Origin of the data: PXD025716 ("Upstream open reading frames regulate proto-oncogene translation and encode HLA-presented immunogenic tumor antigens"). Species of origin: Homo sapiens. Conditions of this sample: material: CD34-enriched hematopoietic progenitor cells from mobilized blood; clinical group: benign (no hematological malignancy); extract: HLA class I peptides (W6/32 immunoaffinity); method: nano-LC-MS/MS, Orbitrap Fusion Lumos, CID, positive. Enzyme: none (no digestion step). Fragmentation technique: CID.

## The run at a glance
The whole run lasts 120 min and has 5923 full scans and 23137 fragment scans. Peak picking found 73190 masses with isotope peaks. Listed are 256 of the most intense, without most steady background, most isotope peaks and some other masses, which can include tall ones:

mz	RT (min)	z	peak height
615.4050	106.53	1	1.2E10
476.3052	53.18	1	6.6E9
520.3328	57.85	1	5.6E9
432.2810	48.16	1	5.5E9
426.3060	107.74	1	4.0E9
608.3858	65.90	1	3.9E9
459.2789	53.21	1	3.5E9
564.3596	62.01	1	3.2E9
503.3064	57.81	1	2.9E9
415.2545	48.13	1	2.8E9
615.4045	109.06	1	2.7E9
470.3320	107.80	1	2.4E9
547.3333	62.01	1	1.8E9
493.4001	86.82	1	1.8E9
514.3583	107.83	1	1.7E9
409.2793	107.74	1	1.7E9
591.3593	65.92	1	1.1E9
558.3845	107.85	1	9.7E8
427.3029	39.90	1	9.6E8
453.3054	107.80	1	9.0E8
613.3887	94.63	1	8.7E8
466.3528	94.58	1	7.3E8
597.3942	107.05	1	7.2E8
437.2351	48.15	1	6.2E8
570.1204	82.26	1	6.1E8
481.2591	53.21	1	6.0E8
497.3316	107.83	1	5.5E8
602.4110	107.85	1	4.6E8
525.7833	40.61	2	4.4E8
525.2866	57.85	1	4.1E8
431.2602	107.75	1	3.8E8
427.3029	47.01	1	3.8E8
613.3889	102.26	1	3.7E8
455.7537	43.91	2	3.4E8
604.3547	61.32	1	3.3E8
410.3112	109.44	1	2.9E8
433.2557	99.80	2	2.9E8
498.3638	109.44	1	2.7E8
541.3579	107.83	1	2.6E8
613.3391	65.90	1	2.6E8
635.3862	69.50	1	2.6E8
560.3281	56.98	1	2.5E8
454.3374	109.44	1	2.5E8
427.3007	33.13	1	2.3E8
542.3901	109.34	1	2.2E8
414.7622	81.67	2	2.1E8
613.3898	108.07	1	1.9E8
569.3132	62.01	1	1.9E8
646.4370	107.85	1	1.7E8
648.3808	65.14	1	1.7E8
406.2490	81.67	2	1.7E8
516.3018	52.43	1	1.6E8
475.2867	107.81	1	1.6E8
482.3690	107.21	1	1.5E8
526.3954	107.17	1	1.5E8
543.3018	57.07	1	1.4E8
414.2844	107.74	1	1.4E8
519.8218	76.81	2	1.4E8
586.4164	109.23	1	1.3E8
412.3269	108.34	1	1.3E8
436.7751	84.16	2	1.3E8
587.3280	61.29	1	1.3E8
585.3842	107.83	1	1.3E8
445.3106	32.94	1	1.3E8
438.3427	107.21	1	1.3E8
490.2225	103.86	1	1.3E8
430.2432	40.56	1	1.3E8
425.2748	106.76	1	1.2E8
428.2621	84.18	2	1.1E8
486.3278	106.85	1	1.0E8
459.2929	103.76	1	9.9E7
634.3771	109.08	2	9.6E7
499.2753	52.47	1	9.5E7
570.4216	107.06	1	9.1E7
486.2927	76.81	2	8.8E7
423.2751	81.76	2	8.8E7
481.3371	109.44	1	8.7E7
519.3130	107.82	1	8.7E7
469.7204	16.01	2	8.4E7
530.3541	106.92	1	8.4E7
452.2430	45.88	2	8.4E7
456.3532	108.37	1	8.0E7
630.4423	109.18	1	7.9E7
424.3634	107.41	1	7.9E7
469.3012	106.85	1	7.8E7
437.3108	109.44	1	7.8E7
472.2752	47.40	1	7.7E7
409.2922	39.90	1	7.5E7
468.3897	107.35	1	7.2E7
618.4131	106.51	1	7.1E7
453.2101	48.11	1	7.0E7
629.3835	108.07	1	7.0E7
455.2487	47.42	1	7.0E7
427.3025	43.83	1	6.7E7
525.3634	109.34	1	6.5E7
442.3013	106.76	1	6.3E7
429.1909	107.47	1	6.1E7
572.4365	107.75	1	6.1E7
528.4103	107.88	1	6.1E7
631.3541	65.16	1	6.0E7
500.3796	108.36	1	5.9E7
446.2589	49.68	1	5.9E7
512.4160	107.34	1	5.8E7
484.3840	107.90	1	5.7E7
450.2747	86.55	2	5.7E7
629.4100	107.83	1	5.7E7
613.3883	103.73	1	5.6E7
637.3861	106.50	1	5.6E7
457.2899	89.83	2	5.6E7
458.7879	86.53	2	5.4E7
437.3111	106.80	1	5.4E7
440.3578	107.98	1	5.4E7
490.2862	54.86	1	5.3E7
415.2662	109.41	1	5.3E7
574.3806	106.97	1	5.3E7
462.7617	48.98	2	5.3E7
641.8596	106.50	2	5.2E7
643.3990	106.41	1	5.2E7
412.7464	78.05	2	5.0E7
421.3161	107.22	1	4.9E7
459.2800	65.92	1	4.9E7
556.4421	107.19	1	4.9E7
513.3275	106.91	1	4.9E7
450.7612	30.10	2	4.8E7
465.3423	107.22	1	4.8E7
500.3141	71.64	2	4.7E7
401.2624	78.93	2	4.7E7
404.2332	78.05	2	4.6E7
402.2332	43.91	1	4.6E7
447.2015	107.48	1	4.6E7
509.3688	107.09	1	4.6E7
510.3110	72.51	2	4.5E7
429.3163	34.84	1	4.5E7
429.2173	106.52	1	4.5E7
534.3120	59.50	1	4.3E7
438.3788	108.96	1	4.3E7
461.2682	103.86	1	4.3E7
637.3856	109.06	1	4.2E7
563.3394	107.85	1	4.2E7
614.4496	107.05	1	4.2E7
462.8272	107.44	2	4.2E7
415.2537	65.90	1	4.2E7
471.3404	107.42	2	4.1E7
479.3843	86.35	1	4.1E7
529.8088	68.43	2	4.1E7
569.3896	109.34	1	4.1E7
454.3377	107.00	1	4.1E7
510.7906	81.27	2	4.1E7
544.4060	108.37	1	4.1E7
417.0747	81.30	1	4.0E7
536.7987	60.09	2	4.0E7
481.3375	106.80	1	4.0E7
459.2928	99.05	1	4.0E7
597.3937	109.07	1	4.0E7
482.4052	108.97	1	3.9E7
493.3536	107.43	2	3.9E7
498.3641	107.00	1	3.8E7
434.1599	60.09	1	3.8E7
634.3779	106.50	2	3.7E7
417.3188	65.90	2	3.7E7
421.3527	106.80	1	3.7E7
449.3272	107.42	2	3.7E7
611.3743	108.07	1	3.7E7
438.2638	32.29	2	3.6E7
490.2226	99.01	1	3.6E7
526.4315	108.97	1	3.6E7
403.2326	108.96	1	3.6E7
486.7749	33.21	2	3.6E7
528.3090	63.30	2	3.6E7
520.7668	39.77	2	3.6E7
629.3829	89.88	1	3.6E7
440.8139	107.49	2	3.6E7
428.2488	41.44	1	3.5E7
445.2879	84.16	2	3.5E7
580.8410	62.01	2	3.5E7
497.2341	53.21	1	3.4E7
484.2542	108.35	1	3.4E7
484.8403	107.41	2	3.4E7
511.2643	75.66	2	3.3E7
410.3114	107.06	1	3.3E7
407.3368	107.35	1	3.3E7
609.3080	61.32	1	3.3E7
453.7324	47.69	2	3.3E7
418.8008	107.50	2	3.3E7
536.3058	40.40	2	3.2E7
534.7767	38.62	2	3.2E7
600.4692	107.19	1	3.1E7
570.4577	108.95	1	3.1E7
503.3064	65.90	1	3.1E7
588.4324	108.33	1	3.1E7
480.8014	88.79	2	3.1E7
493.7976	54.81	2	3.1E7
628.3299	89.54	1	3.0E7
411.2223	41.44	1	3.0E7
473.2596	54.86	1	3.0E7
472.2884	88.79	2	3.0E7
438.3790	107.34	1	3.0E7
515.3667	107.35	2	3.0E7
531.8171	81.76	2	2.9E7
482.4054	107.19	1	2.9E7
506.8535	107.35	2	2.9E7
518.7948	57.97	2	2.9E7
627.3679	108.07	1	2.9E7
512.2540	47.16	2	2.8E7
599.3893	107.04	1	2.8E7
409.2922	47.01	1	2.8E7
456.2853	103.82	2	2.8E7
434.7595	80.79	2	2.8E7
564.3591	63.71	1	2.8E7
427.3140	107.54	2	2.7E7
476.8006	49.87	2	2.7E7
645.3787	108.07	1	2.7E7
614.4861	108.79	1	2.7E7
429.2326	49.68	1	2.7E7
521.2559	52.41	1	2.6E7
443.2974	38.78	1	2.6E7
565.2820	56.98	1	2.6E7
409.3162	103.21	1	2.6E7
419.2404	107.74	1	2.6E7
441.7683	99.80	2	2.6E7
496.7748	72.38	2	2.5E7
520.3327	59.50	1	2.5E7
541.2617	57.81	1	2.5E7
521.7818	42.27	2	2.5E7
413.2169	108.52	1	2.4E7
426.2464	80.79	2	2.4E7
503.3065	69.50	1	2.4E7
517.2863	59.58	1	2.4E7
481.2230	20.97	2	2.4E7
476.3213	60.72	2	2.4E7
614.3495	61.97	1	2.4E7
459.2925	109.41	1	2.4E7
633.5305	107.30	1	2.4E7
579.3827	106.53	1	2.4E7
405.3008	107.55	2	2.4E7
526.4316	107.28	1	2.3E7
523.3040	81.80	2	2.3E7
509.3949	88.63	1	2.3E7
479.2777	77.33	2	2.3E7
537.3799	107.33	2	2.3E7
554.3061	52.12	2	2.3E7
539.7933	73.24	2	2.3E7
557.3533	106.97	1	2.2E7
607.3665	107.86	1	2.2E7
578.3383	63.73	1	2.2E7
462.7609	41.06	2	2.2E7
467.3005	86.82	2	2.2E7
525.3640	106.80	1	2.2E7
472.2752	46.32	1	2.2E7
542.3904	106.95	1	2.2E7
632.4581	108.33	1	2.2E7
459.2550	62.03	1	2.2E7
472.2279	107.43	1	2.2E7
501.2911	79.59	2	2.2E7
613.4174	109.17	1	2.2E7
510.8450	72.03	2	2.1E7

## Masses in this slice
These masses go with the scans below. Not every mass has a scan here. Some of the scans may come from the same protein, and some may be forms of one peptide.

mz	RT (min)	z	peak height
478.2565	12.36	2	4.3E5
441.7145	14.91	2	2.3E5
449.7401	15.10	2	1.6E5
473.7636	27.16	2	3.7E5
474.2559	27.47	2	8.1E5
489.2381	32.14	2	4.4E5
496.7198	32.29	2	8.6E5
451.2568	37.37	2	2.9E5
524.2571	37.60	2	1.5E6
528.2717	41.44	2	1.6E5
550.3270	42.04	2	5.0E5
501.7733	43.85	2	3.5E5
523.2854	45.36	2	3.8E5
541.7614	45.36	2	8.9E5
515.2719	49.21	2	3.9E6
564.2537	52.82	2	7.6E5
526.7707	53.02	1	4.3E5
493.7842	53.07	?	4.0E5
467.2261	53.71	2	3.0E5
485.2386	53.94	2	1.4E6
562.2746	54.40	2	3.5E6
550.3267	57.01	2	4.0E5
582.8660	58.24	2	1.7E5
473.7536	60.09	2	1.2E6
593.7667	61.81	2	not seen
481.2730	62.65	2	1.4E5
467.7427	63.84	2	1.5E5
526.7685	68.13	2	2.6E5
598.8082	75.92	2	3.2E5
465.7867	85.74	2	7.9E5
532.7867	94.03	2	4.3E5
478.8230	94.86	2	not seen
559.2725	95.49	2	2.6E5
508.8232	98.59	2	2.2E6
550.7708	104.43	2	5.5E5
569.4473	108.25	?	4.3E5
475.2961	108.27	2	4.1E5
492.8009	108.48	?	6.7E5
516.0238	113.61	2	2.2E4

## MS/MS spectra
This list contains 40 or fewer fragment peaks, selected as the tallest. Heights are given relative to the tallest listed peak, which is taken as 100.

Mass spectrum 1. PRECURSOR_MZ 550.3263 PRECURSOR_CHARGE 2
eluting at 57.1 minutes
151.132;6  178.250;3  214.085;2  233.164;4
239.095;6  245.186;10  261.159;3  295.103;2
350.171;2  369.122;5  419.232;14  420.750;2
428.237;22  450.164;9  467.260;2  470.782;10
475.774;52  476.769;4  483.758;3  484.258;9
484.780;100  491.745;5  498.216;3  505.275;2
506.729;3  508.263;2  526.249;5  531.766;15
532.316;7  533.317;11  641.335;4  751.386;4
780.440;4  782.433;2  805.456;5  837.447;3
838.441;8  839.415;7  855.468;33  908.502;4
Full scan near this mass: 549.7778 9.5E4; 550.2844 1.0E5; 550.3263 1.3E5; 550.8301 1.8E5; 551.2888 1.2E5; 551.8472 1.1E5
Shortlist:
1. QRDIQTLIL [90%]
Source protein: Coiled-coil domain-containing protein 77 (CCDC77, Q9BR77)
Fragment matches: y2 = 245.186, b7-H2O++ = 419.232, b7++ = 428.237, b8-H2O++ = 475.774, b8++ = 484.780, b5 = 641.335, b7-NH3 = 838.441, b7 = 855.468

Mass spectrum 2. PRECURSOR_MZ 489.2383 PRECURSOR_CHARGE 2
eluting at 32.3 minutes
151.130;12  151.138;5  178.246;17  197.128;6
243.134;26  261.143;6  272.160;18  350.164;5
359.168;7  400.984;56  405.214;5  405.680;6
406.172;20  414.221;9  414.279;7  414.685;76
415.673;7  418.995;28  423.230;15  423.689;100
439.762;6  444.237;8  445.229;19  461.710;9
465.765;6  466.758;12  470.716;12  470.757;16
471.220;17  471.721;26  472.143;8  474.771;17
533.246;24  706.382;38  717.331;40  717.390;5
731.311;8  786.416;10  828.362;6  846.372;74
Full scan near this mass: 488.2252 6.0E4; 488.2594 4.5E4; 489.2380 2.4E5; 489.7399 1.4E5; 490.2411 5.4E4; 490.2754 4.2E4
Shortlist:
1. FRDNPSEL [90%]
Source protein: Actin-related protein 6 (ACTR6, Q9GZN1)
Fragment matches: y2-H2O = 243.134, y2 = 261.143, b6-H2O++ = 350.164, b6++ = 359.168, b7-H2O++ = 414.685, b7++ = 423.689, y4 = 445.229, b4 = 533.246, b6 = 717.331, b7-H2O = 828.362, b7 = 846.372

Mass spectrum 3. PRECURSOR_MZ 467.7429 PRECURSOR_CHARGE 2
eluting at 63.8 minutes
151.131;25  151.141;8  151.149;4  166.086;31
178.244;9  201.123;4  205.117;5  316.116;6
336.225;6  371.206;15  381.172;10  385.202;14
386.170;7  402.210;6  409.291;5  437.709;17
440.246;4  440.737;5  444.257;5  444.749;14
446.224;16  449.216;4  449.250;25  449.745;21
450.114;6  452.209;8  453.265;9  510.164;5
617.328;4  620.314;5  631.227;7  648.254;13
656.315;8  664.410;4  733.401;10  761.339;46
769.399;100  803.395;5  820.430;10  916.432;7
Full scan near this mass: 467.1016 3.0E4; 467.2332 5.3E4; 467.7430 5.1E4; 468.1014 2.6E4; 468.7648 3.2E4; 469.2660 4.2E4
Shortlist:
1. SHIFGGGLF [90%]
Source protein: DnaJ homolog subfamily A member 2 (DNAJA2, O60884)
Fragment matches: y1 = 166.086, b8++ = 385.202, b7 = 656.315, b8 = 769.399

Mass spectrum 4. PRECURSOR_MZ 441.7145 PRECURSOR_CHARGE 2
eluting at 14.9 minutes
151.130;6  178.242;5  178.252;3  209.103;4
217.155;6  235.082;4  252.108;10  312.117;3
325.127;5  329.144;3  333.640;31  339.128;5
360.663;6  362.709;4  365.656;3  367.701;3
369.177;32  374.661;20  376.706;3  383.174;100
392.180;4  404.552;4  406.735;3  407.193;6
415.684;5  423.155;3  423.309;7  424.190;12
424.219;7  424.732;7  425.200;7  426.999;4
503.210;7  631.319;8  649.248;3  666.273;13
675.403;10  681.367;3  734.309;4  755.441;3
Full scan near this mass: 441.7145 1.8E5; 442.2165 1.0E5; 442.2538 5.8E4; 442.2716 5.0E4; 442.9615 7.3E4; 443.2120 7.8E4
Shortlist:
1. NHGGHYVV [99%]
Source protein: Ubiquitin carboxyl-terminal hydrolase 7 (USP7, Q93009)
Fragment matches: y2 = 217.155, b2-NH3 = 235.082, b2 = 252.108, b6-NH3++ = 325.127, b6++ = 333.640, b7-NH3++ = 374.661, b7++ = 383.174, b5 = 503.210, y6 = 631.319, b6-NH3 = 649.248, b6 = 666.273

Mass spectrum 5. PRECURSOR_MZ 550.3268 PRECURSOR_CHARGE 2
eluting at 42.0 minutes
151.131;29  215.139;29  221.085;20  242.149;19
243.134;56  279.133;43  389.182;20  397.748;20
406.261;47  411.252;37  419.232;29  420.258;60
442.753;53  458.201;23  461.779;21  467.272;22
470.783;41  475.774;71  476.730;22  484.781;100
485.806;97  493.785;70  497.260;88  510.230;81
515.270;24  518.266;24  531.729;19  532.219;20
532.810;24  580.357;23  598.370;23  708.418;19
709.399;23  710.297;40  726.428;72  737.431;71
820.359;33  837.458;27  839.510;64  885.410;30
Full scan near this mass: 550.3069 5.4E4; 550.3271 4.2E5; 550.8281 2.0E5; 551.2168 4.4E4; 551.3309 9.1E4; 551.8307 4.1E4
Shortlist:
1. ERAKLQIEL [99%]
Source protein: Lamin-B1 (LMNB1, P20700)
Fragment matches: LQ internal = 242.149, y2-H2O = 243.134, b7-H2O++ = 411.252, b7++ = 420.258, b4-H2O = 467.272, b8-H2O++ = 475.774, b8++ = 484.781, y8++ = 485.806, b5-H2O = 580.357, b5 = 598.370, b6-H2O = 708.418, b6-NH3 = 709.399, b6 = 726.428, b7 = 839.510

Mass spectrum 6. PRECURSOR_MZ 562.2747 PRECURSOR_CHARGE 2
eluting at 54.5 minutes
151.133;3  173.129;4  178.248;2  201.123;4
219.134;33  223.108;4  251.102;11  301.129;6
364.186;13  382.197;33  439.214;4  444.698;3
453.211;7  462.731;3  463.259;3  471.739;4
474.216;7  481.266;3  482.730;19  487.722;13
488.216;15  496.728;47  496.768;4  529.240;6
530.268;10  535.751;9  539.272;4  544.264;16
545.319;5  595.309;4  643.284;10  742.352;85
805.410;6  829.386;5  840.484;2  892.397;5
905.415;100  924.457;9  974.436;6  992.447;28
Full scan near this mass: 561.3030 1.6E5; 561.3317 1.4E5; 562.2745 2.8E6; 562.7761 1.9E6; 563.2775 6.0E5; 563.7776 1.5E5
Shortlist:
1. YHDINVYSL [99%]
Source protein: CCR4-NOT transcription complex subunit 1 (CNOT1, A5YKK6)
Fragment matches: y2-H2O = 201.123, y2 = 219.134, YS-CO internal = 223.108, YS internal = 251.102, b2 = 301.129, y3-H2O = 364.186, y3 = 382.197, b7-NH3++ = 444.698, b7++ = 453.211, y4-H2O = 463.259, y8-H2O++ = 471.739, y4 = 481.266, b8-H2O++ = 487.722, b8-NH3++ = 488.216, b8++ = 496.728, b4 = 529.240, y5 = 595.309, b5 = 643.284, b6 = 742.352, y7-H2O = 805.410, b7 = 905.415, b8-H2O = 974.436, b8 = 992.447

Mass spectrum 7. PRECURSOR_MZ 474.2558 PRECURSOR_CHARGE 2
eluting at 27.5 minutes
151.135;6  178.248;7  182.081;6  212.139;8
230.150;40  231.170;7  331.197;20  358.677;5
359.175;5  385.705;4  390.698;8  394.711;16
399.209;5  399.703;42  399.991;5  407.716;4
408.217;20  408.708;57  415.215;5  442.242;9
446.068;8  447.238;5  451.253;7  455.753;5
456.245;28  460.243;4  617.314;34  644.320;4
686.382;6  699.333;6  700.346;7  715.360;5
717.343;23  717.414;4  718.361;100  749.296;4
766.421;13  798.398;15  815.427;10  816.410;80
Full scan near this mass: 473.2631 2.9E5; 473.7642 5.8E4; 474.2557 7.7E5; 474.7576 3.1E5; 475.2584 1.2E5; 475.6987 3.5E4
Shortlist:
1. TKTPSSDVL [99%]
Source protein: Histone-binding protein RBBP4 (RBBP4, Q09028) (or a close relative)
Fragment matches: b2-H2O = 212.139, b2 = 230.150, y2 = 231.170, b3 = 331.197, b7++ = 359.175, b8-H2O++ = 399.703, b8++ = 408.708, y4-H2O = 415.215, y6 = 617.314, b7-H2O = 699.333, y7-H2O = 700.346, b7 = 717.343, y7 = 718.361, b8-H2O = 798.398, b8 = 816.410

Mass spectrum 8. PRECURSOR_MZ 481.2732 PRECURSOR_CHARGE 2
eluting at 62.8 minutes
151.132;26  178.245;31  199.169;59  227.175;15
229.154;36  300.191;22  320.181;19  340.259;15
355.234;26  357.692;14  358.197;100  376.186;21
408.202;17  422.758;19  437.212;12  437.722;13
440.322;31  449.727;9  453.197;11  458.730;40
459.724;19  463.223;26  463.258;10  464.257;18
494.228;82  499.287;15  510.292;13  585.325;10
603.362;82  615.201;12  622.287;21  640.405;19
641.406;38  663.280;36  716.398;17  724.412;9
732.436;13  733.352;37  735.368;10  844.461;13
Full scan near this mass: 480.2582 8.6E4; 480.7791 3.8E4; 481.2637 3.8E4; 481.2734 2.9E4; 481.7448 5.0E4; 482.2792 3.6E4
Shortlist:
1. LLIGATM[Oxidation]QV [99%]
Source protein: Nuclear pore membrane glycoprotein 210 (NUP210, Q8TEM1)
Fragment matches: b2 = 227.175, b3 = 340.259, y4 = 494.228, y6 = 622.287, b7 = 716.398, y7 = 735.368, b8 = 844.461

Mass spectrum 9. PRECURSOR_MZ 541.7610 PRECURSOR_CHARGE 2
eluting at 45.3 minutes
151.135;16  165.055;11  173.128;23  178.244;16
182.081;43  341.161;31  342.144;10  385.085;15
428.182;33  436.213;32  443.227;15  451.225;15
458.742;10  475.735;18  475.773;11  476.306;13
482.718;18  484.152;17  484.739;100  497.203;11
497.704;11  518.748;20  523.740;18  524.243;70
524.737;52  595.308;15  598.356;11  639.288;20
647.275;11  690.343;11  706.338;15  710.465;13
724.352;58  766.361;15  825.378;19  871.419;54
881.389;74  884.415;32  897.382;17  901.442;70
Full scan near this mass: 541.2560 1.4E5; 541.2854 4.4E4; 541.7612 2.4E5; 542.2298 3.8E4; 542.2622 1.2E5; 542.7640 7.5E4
Shortlist:
1. NPFEKGDLY [99%]
Source protein: DnaJ homolog subfamily A member 2 (DNAJA2, O60884)
Fragment matches: y1 = 182.081, b3-H2O = 341.161, b3-NH3 = 342.144, y7++ = 436.213, b8++ = 451.225, y8-H2O++ = 475.735, y8++ = 484.739, y5 = 595.308, y6-H2O = 706.338, y6 = 724.352, y7 = 871.419, b8-NH3 = 884.415, b8 = 901.442
Likely also present: SLDWHPNNV (2+, m/z 541.26): y4 = 443.227, b5 = 639.288, y6 = 766.361, y7 = 881.389

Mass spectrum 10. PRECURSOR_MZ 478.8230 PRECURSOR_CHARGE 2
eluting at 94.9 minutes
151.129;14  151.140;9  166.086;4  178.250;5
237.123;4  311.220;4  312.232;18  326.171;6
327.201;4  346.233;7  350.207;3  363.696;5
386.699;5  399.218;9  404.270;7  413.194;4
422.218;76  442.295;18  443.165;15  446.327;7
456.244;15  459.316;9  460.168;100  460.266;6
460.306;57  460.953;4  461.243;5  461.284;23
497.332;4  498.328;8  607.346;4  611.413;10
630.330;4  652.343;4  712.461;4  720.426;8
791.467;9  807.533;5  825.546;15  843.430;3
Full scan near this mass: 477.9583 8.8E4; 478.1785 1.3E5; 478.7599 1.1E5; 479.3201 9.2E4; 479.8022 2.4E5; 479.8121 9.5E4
Shortlist:
1. ILLGTITLI [35%]
2. LSAIILTLL [20%]
3. TLAVILTLL [15%]
4. LLSAILTLL [10%]
5. something else [20%]
Source protein: AP-1 complex subunit gamma-like 2 (AP1G2, O75843), if the peptide is right
Fragment matches, assuming the first: y3 = 346.233, y4 = 459.316, b5 = 498.328, b6 = 611.413, b7 = 712.461, b8-H2O = 807.533, b8 = 825.546

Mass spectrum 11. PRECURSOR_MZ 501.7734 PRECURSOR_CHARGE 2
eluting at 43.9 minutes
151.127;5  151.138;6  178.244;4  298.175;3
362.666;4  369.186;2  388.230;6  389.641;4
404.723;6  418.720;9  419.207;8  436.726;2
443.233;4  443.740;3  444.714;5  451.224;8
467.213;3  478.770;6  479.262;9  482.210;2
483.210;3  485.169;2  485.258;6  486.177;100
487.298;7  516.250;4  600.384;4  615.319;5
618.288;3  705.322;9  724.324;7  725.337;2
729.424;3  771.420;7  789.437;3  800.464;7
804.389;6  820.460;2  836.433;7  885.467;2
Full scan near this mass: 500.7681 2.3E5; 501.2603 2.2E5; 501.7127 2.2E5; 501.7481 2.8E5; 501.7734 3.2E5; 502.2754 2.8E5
Shortlist:
1. AMAELVRNV [99%]
Source protein: Splicing regulator ARVCF (ARVCF, O00192)
Fragment matches: y3 = 388.230, b8++ = 443.233, y4 = 487.298, b5 = 516.250, y5 = 600.384, b6 = 615.319, y6 = 729.424, b7 = 771.420, y7 = 800.464, b8 = 885.467

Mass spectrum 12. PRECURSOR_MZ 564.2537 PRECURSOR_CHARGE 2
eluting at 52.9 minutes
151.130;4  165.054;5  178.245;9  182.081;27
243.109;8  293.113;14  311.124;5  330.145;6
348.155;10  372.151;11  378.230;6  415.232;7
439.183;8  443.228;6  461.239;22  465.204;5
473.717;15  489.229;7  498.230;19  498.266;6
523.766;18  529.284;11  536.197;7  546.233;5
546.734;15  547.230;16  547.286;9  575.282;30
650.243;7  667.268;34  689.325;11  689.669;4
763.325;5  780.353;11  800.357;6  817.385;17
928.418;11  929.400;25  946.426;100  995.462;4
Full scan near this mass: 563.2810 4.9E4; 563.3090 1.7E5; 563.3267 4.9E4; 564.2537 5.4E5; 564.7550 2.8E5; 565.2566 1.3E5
Shortlist:
1. EAFLNNQEY [99%]
Source protein: Spectrin beta chain, non-erythrocytic 1 (SPTBN1, Q01082)
Fragment matches: y1 = 182.081, NQ internal = 243.109, y2-H2O = 293.113, y2 = 311.124, b3-H2O = 330.145, b3 = 348.155, NQE internal = 372.151, y3 = 439.183, b4-H2O = 443.228, b4 = 461.239, y4-NH3 = 536.197, a5 = 547.286, b5 = 575.282, y5-NH3 = 650.243, y5 = 667.268, b6 = 689.325, y6-NH3 = 763.325, y6 = 780.353, b7-NH3 = 800.357, b7 = 817.385, b8-H2O = 928.418, b8-NH3 = 929.400, b8 = 946.426

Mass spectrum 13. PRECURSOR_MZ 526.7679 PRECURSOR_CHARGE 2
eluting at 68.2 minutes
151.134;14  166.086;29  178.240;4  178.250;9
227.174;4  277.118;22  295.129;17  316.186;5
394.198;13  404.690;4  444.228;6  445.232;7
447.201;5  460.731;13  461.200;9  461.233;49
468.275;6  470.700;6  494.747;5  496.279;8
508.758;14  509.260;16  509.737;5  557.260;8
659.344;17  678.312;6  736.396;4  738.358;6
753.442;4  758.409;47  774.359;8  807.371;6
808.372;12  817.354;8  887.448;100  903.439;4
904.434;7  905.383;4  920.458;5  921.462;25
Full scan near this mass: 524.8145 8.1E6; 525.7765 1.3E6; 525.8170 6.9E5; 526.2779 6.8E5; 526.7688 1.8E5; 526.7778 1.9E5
Shortlist:
1. PDLAVYVEF [85%]
2. something else [15%]
Fragment matches: y1 = 166.086, y2-H2O = 277.118, y2 = 295.129, y3 = 394.198, b5 = 496.279, y4 = 557.260, b6 = 659.344, b7 = 758.409, b8 = 887.448

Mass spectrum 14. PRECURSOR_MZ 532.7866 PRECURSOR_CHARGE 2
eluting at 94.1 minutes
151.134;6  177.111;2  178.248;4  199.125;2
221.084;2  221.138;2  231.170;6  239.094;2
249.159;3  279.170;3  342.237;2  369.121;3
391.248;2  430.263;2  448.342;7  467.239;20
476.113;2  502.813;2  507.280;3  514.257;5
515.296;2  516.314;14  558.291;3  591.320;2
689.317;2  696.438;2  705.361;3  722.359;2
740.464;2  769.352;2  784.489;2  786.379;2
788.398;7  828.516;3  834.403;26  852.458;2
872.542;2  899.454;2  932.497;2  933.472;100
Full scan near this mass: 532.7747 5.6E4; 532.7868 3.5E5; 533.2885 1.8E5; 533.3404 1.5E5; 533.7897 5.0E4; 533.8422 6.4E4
Shortlist:
1. LPAEFFEVL [99%]
Source protein: Nuclear pore membrane glycoprotein 210 (NUP210, Q8TEM1)
Fragment matches: y2 = 231.170, y4 = 507.280, b5 = 558.291, b6 = 705.361, b7 = 834.403, b8 = 933.472

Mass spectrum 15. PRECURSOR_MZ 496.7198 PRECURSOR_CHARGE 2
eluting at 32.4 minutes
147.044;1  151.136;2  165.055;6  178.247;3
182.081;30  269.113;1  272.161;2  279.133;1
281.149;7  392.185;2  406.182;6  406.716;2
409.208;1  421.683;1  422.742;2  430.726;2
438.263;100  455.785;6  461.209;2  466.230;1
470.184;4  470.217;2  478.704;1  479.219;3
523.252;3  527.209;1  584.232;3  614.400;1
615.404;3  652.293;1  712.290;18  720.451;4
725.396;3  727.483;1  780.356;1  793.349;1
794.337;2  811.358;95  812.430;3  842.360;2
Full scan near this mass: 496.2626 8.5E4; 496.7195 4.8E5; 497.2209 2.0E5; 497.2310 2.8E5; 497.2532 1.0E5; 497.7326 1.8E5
Shortlist:
1. DPQEGGQVY [99%]
Source protein: Proteasome subunit beta type-6 (PSMB6, P28072)
Fragment matches: y1 = 182.081, y2 = 281.149, y3-NH3 = 392.185, y3 = 409.208, y4 = 466.230, b4 = 470.184, y5 = 523.252, b5 = 527.209, b6 = 584.232, y6 = 652.293, b7 = 712.290, y7 = 780.356, b8-H2O = 793.349, b8-NH3 = 794.337, b8 = 811.358

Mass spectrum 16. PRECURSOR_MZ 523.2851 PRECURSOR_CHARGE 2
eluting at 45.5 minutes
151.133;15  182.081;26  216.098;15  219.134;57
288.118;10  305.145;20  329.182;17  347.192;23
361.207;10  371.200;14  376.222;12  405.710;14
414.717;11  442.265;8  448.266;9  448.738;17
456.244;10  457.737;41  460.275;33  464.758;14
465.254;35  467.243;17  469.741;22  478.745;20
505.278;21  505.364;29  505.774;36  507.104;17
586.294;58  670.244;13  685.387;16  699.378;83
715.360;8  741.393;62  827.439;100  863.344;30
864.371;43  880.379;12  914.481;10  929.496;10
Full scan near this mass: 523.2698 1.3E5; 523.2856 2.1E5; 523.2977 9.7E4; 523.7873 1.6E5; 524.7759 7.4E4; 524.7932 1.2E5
Shortlist:
1. DRTNVIQSL [99%]
Source protein: Phosphatidylinositol-3-phosphatase SAC1 (SACM1L, Q9NTJ5)
Fragment matches: TN internal = 216.098, y2 = 219.134, y3-H2O = 329.182, y3 = 347.192, b7-NH3++ = 405.710, y4-H2O = 442.265, b8-H2O++ = 448.738, b8++ = 457.737, y4 = 460.275, b5 = 586.294, b6 = 699.378, b7 = 827.439

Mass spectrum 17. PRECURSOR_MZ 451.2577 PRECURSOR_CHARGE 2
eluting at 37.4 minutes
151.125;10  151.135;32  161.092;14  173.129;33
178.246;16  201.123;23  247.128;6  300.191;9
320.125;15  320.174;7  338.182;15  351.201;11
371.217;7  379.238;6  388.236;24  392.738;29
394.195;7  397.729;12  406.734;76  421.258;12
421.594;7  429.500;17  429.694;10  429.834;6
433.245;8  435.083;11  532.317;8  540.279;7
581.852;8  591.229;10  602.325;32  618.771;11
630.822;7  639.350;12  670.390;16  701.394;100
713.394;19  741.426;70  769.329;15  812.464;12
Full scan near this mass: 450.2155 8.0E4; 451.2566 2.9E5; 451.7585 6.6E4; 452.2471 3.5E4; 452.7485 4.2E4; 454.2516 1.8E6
Shortlist:
1. SLVDRVAAA [99%]
Source protein: Atrial natriuretic peptide receptor 3 (NPR3, P17342)
Fragment matches: y2 = 161.092, a2 = 173.129, b2 = 201.123, b3 = 300.191, y7++ = 351.201, b7++ = 371.217, b8-H2O++ = 397.729, b8++ = 406.734, y6 = 602.325, b6 = 670.390, y7 = 701.394, b7 = 741.426, b8 = 812.464

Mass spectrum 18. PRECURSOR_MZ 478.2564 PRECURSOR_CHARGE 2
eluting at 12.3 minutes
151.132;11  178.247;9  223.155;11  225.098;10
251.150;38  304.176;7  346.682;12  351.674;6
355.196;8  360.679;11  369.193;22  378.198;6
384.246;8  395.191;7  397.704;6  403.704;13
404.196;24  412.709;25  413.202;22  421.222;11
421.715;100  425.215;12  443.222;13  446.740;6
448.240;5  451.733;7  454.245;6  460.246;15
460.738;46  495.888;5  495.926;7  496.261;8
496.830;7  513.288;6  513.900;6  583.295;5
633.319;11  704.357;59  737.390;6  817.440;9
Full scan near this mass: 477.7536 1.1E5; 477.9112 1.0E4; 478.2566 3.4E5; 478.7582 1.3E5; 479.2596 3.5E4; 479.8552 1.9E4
Shortlist:
1. RRAESHSL [99%]
Source protein: Genetic suppressor element 1 (GSE1, Q14687)
Fragment matches: b6-NH3++ = 360.679, b6++ = 369.193, b3 = 384.246, b7-H2O++ = 403.704, b7-NH3++ = 404.196, b7++ = 412.709, y4-H2O = 425.215, y4 = 443.222, b4-NH3 = 496.261, b4 = 513.288, b5-NH3 = 583.295

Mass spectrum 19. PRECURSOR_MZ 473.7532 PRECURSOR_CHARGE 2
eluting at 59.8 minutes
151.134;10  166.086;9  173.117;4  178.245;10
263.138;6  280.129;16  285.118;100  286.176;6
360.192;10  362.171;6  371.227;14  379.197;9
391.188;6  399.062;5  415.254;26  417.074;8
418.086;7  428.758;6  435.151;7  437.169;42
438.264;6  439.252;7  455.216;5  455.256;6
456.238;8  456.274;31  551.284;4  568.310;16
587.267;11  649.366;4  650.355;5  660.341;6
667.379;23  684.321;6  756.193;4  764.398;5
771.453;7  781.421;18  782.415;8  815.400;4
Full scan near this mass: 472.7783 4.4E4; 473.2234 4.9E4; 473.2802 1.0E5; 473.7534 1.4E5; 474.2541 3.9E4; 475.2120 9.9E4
Shortlist:
1. QPASAIVNF [99%]
Source protein: Tensin-3 (TNS3, Q68CZ2) (or a close relative)
Fragment matches: y1 = 166.086, y2 = 280.129, y3-NH3 = 362.171, SAIV internal = 371.227, y3 = 379.197, b6-NH3 = 551.284, b6 = 568.310, b7-H2O = 649.366, y6 = 650.355, b7 = 667.379, b8-NH3 = 764.398, b8 = 781.421

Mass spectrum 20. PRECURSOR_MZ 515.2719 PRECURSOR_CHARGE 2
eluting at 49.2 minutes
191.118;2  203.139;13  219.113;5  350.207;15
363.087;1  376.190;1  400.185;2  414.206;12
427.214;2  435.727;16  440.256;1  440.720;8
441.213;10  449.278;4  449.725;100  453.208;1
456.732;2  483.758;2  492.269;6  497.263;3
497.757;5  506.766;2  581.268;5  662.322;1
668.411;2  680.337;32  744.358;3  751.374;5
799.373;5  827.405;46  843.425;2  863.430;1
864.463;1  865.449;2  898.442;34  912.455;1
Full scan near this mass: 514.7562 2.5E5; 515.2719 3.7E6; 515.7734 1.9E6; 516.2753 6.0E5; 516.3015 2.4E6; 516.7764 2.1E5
Shortlist:
1. VHSEQVFAL [99%]
Source protein: Oxysterols receptor LXR-alpha (NR1H3, Q13133) (or a close relative)
Fragment matches: FA-CO internal = 191.118, y2 = 203.139, FA internal = 219.113, y3 = 350.207, b7++ = 414.206, b8-H2O++ = 440.720, b8-NH3++ = 441.213, y4 = 449.278, b8++ = 449.725, b4 = 453.208, y8-H2O++ = 456.732, b5 = 581.268, b6-H2O = 662.322, b6 = 680.337, b7 = 827.405, b8 = 898.442, y8-H2O = 912.455

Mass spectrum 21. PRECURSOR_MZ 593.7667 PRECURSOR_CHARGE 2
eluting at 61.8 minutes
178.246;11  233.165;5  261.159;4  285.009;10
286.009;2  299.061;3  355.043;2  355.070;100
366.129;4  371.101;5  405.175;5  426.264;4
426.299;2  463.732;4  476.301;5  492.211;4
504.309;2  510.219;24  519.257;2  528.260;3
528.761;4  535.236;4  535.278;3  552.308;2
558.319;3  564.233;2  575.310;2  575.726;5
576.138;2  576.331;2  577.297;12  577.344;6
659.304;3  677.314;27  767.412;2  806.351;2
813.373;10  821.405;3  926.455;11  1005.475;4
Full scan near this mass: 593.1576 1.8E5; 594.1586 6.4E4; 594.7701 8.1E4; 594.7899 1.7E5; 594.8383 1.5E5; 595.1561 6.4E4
Shortlist:
1. SYDPTIENTF [90%]
Source protein: GTP-binding protein Rheb (RHEB, Q15382)
Fragment matches: b3 = 366.129, y4-H2O = 492.211, y4 = 510.219, b5 = 564.233, b6-H2O = 659.304, b6 = 677.314, b7 = 806.351, y7 = 821.405

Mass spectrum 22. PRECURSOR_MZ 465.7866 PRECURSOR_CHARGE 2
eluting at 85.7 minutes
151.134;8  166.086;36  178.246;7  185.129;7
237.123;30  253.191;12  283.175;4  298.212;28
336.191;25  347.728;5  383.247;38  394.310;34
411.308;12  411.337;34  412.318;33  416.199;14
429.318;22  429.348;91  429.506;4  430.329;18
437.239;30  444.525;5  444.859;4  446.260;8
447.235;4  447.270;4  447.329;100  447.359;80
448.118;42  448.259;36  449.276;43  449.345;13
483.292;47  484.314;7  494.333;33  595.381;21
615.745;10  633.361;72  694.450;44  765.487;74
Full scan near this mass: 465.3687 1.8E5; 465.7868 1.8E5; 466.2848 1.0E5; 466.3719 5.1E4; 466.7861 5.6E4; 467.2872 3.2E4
Shortlist:
1. IAIPVTVAF [99%]
Source protein: Nuclear pore membrane glycoprotein 210 (NUP210, Q8TEM1)
Fragment matches: y1 = 166.086, b2 = 185.129, y2 = 237.123, b3 = 298.212, y3 = 336.191, y4 = 437.239, b5 = 494.333, b6 = 595.381, y6 = 633.361, b7 = 694.450, b8 = 765.487

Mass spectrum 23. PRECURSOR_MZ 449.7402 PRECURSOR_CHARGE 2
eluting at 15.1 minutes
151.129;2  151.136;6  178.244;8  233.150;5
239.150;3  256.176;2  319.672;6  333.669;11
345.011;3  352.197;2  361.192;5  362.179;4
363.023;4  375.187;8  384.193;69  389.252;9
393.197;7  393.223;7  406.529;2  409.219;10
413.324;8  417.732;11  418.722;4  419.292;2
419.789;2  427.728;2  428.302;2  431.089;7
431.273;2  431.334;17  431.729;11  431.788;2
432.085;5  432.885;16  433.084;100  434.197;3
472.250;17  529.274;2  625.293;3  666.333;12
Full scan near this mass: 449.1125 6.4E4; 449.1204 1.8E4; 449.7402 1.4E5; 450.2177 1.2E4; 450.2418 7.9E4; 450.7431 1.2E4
Shortlist:
1. VRTDGHTL [98%]
Source protein: CCR4-NOT transcription complex subunit 2 (CNOT2, Q9NZN8)
Fragment matches: y2 = 233.150, b2-NH3 = 239.150, b2 = 256.176, b6++ = 333.669, y3-H2O = 352.197, b7-H2O++ = 375.187, b7++ = 384.193, y4-H2O = 409.219, b4 = 472.250, b5 = 529.274, y6-H2O = 625.293, b6 = 666.333

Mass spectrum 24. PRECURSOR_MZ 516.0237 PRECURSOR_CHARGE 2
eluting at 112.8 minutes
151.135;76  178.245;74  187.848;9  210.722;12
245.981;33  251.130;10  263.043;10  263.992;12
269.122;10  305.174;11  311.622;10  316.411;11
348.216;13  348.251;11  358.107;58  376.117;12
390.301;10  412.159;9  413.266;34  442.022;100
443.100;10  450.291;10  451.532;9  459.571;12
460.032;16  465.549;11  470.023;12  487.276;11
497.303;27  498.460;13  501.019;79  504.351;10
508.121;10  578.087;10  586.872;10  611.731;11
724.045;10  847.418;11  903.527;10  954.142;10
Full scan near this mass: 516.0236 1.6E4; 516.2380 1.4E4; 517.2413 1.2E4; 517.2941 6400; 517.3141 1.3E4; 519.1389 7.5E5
Shortlist: none found

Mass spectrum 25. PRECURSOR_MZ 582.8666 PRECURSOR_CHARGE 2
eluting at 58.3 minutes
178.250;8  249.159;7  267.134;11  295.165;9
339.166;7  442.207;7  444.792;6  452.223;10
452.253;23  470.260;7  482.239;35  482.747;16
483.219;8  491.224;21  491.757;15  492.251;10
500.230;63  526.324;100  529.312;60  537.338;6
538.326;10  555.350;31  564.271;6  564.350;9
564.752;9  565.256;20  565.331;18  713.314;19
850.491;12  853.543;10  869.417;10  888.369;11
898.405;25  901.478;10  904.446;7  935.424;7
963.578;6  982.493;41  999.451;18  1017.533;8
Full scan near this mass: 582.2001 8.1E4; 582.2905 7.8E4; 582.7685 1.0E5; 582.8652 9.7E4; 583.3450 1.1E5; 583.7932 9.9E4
Shortlist: unidentified

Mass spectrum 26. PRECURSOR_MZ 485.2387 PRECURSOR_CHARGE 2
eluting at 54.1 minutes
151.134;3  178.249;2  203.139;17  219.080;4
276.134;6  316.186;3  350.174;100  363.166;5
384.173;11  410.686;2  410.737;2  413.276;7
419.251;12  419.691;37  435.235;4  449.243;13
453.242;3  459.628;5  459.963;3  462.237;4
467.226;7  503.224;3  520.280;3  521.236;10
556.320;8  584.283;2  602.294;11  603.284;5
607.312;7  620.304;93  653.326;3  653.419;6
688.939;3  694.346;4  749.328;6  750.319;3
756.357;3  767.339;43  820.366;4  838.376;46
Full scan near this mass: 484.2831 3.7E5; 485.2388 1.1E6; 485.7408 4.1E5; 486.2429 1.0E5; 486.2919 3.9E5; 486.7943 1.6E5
Shortlist:
1. FQSSAVM[Oxidation]AL [80%]
2. QFSSAVM[Oxidation]AL [15%]
Source protein: Histone H3.2 (H3C15, Q71DI3) (or a close relative), if the peptide is right
Fragment matches, assuming the first: y2 = 203.139, M[Oxidation]A internal = 219.080, b2 = 276.134, y3 = 350.174, b3 = 363.166, y4 = 449.243, p-CH4SO++ = 453.242, b5-H2O = 503.224, y5 = 520.280, b5 = 521.236, b6-H2O = 602.294, y6 = 607.312, b6 = 620.304, y7 = 694.346, b7-H2O = 749.328, b7-NH3 = 750.319, b7 = 767.339, b8-H2O = 820.366, b8 = 838.376

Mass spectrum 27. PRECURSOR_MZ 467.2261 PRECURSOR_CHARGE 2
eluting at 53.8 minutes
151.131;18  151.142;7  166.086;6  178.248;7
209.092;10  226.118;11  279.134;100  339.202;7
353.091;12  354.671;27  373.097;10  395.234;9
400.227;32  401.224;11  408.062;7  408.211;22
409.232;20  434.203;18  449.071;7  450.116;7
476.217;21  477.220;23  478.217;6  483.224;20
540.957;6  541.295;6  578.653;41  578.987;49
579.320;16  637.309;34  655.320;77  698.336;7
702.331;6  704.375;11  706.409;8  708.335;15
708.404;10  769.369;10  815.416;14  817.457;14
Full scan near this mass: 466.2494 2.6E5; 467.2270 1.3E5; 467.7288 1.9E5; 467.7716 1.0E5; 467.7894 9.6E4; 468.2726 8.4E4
Shortlist:
1. QPPGAGFPY [70%]
2. QPGAPGFYP [20%]
Source protein: Sorting nexin-18 (SNX18, Q96RF0), if the peptide is right
Fragment matches, assuming the first: b2-NH3 = 209.092, b2 = 226.118, y2 = 279.134, b5-NH3 = 434.203, y4 = 483.224, b7-H2O = 637.309, b7 = 655.320, y7 = 708.335

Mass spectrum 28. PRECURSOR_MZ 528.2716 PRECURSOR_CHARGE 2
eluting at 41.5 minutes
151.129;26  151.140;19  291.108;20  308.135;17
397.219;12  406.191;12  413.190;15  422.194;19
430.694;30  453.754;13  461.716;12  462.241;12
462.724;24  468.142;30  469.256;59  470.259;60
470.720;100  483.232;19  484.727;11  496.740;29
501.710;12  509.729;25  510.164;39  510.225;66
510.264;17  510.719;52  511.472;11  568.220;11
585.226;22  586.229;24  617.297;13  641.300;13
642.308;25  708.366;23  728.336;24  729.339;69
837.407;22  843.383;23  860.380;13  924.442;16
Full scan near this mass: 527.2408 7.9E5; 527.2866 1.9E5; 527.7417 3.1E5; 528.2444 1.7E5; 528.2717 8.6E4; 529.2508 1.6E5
Shortlist:
1. HQVTLEESL [90%]
Source protein: BMP-2-inducible protein kinase (BMP2K, Q9NSY1)
Fragment matches: b8++ = 462.724, b6 = 708.366, b7 = 837.407, b8 = 924.442

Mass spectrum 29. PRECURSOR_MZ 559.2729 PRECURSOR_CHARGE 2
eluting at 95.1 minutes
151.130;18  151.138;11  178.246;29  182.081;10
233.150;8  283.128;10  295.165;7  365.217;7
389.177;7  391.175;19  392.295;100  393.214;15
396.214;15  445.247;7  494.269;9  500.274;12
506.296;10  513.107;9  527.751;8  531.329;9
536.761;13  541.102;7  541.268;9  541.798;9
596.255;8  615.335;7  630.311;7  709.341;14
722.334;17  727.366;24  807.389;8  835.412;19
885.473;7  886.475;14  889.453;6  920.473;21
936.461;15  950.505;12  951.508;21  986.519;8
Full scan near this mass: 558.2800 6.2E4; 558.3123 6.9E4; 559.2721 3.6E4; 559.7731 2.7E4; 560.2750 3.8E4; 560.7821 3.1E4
Shortlist:
1. FGWPSFITY [99%]
Source protein: Nuclear pore membrane glycoprotein 210 (NUP210, Q8TEM1)
Fragment matches: y1 = 182.081, y2 = 283.128, b3 = 391.175, y3 = 396.214, PSFI internal = 445.247, y5 = 630.311, b6 = 722.334, y6 = 727.366, b7 = 835.412, b8 = 936.461

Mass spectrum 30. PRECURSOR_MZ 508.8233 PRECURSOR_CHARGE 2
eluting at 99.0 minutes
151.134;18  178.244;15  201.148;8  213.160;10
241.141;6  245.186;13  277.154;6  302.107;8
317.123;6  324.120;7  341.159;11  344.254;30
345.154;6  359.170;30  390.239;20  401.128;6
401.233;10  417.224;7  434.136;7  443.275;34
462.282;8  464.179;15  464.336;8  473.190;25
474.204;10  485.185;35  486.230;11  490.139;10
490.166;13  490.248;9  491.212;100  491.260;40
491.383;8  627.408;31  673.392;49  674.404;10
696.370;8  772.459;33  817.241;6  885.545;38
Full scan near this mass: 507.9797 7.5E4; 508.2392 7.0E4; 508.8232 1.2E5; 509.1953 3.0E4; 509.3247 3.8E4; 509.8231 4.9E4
Shortlist:
1. YLLPSVVLL [99%]
Source protein: 1-acyl-sn-glycerol-3-phosphate acyltransferase epsilon (AGPAT5, Q9NUQ2)
Fragment matches: y2 = 245.186, b2 = 277.154, y3 = 344.254, b3 = 390.239, y6 = 627.408, b6 = 673.392, b7 = 772.459, b8 = 885.545

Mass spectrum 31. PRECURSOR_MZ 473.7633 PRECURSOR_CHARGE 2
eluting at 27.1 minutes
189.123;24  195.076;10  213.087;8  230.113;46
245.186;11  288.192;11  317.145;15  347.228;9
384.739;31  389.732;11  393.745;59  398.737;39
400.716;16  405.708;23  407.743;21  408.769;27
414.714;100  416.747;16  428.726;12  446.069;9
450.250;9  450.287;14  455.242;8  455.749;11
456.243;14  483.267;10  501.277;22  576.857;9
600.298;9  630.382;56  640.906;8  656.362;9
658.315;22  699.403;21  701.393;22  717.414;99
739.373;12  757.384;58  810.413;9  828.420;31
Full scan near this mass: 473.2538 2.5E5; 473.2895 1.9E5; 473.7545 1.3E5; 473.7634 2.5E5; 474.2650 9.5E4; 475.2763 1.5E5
Shortlist:
1. TQSPSVKSL [90%]
Source protein: U3 small nucleolar RNA-associated protein 14 homolog A (UTP14A, Q9BVJ6)
Fragment matches: b2-NH3 = 213.087, b2 = 230.113, b3 = 317.145, y3 = 347.228, b6 = 600.298, y6 = 630.382, y7-H2O = 699.403, y7 = 717.414

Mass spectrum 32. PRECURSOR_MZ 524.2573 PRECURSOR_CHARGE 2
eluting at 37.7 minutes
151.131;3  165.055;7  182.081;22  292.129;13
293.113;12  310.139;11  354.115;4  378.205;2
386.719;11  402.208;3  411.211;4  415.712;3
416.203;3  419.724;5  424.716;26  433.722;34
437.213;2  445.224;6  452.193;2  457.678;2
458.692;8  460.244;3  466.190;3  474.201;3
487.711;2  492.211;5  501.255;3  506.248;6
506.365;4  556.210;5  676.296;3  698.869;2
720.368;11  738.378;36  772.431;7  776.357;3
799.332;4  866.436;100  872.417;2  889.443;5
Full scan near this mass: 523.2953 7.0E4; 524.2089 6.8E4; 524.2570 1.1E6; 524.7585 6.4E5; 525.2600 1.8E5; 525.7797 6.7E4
Shortlist:
1. SALEHSIQY [99%]
Source protein: Catalase (CAT, P04040)
Fragment matches: y1 = 182.081, y2-H2O = 292.129, y2-NH3 = 293.113, y2 = 310.139, b8-H2O++ = 424.716, b8++ = 433.722, y7++ = 445.224, b7-H2O = 720.368, b7 = 738.378, y6 = 776.357, b8 = 866.436, y7-NH3 = 872.417, y7 = 889.443

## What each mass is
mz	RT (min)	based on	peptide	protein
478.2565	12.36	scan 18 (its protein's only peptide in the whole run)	RRAESHSL	GSE1 (rests on one peptide)
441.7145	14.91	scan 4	NHGGHYVV	USP7
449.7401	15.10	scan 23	VRTDGHTL	CNOT2
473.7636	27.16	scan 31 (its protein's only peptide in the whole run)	TQSPSVKSL	UTP14A (rests on one peptide)
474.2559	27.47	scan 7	TKTPSSDVL	RBBP4 (or a close relative)
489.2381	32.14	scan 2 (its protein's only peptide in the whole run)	FRDNPSEL	ACTR6 (rests on one peptide)
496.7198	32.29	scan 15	DPQEGGQVY	PSMB6
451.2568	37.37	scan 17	SLVDRVAAA	NPR3
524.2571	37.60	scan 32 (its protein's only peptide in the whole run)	SALEHSIQY	CAT (rests on one peptide)
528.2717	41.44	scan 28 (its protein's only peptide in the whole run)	HQVTLEESL	BMP2K (rests on one peptide)
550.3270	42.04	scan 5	ERAKLQIEL	LMNB1
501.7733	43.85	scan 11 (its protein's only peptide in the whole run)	AMAELVRNV	ARVCF (rests on one peptide)
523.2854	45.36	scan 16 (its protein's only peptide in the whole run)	DRTNVIQSL	SACM1L (rests on one peptide)
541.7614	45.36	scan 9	NPFEKGDLY	DNAJA2
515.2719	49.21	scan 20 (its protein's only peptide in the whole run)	VHSEQVFAL	NR1H3 (or a close relative) (rests on one peptide)
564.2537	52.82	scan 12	EAFLNNQEY	SPTBN1
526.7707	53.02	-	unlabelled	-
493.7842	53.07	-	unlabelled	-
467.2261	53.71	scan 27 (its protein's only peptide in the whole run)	QPPGAGFPY (uncertain)	SNX18, if the peptide is right (rests on one peptide)
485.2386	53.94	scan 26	FQSSAVM[Oxidation]AL (uncertain)	H3C15 (or a close relative), if the peptide is right
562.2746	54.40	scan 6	YHDINVYSL	CNOT1
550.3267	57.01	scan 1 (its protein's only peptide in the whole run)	QRDIQTLIL	CCDC77 (rests on one peptide)
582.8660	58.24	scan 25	unlabelled	-
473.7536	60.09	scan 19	QPASAIVNF	TNS3 (or a close relative)
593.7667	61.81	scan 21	SYDPTIENTF	RHEB
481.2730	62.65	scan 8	LLIGATM[Oxidation]QV	NUP210
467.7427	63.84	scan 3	SHIFGGGLF	DNAJA2
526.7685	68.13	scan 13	PDLAVYVEF	-
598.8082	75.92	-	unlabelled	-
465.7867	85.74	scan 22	IAIPVTVAF	NUP210
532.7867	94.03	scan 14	LPAEFFEVL	NUP210
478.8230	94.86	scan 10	ILLGTITLI (only a guess)	AP1G2, if the peptide is right
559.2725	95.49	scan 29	FGWPSFITY	NUP210
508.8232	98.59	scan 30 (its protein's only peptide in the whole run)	YLLPSVVLL	AGPAT5 (rests on one peptide)
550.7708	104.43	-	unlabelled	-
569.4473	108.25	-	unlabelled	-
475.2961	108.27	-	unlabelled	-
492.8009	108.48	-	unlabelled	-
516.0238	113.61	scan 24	unlabelled	-

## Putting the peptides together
- Scans 3 and 9: 2 peptides of DnaJ homolog subfamily A member 2 (DNAJA2, O60884). These scans cover residues 89-97 and 322-330 of its 412 residues.
- Scans 8, 14, 22 and 29: 4 peptides of Nuclear pore membrane glycoprotein 210 (NUP210, Q8TEM1). These scans cover residues 392-400, 1090-1098, 1739-1747 and 1777-1785 of its 1887 residues.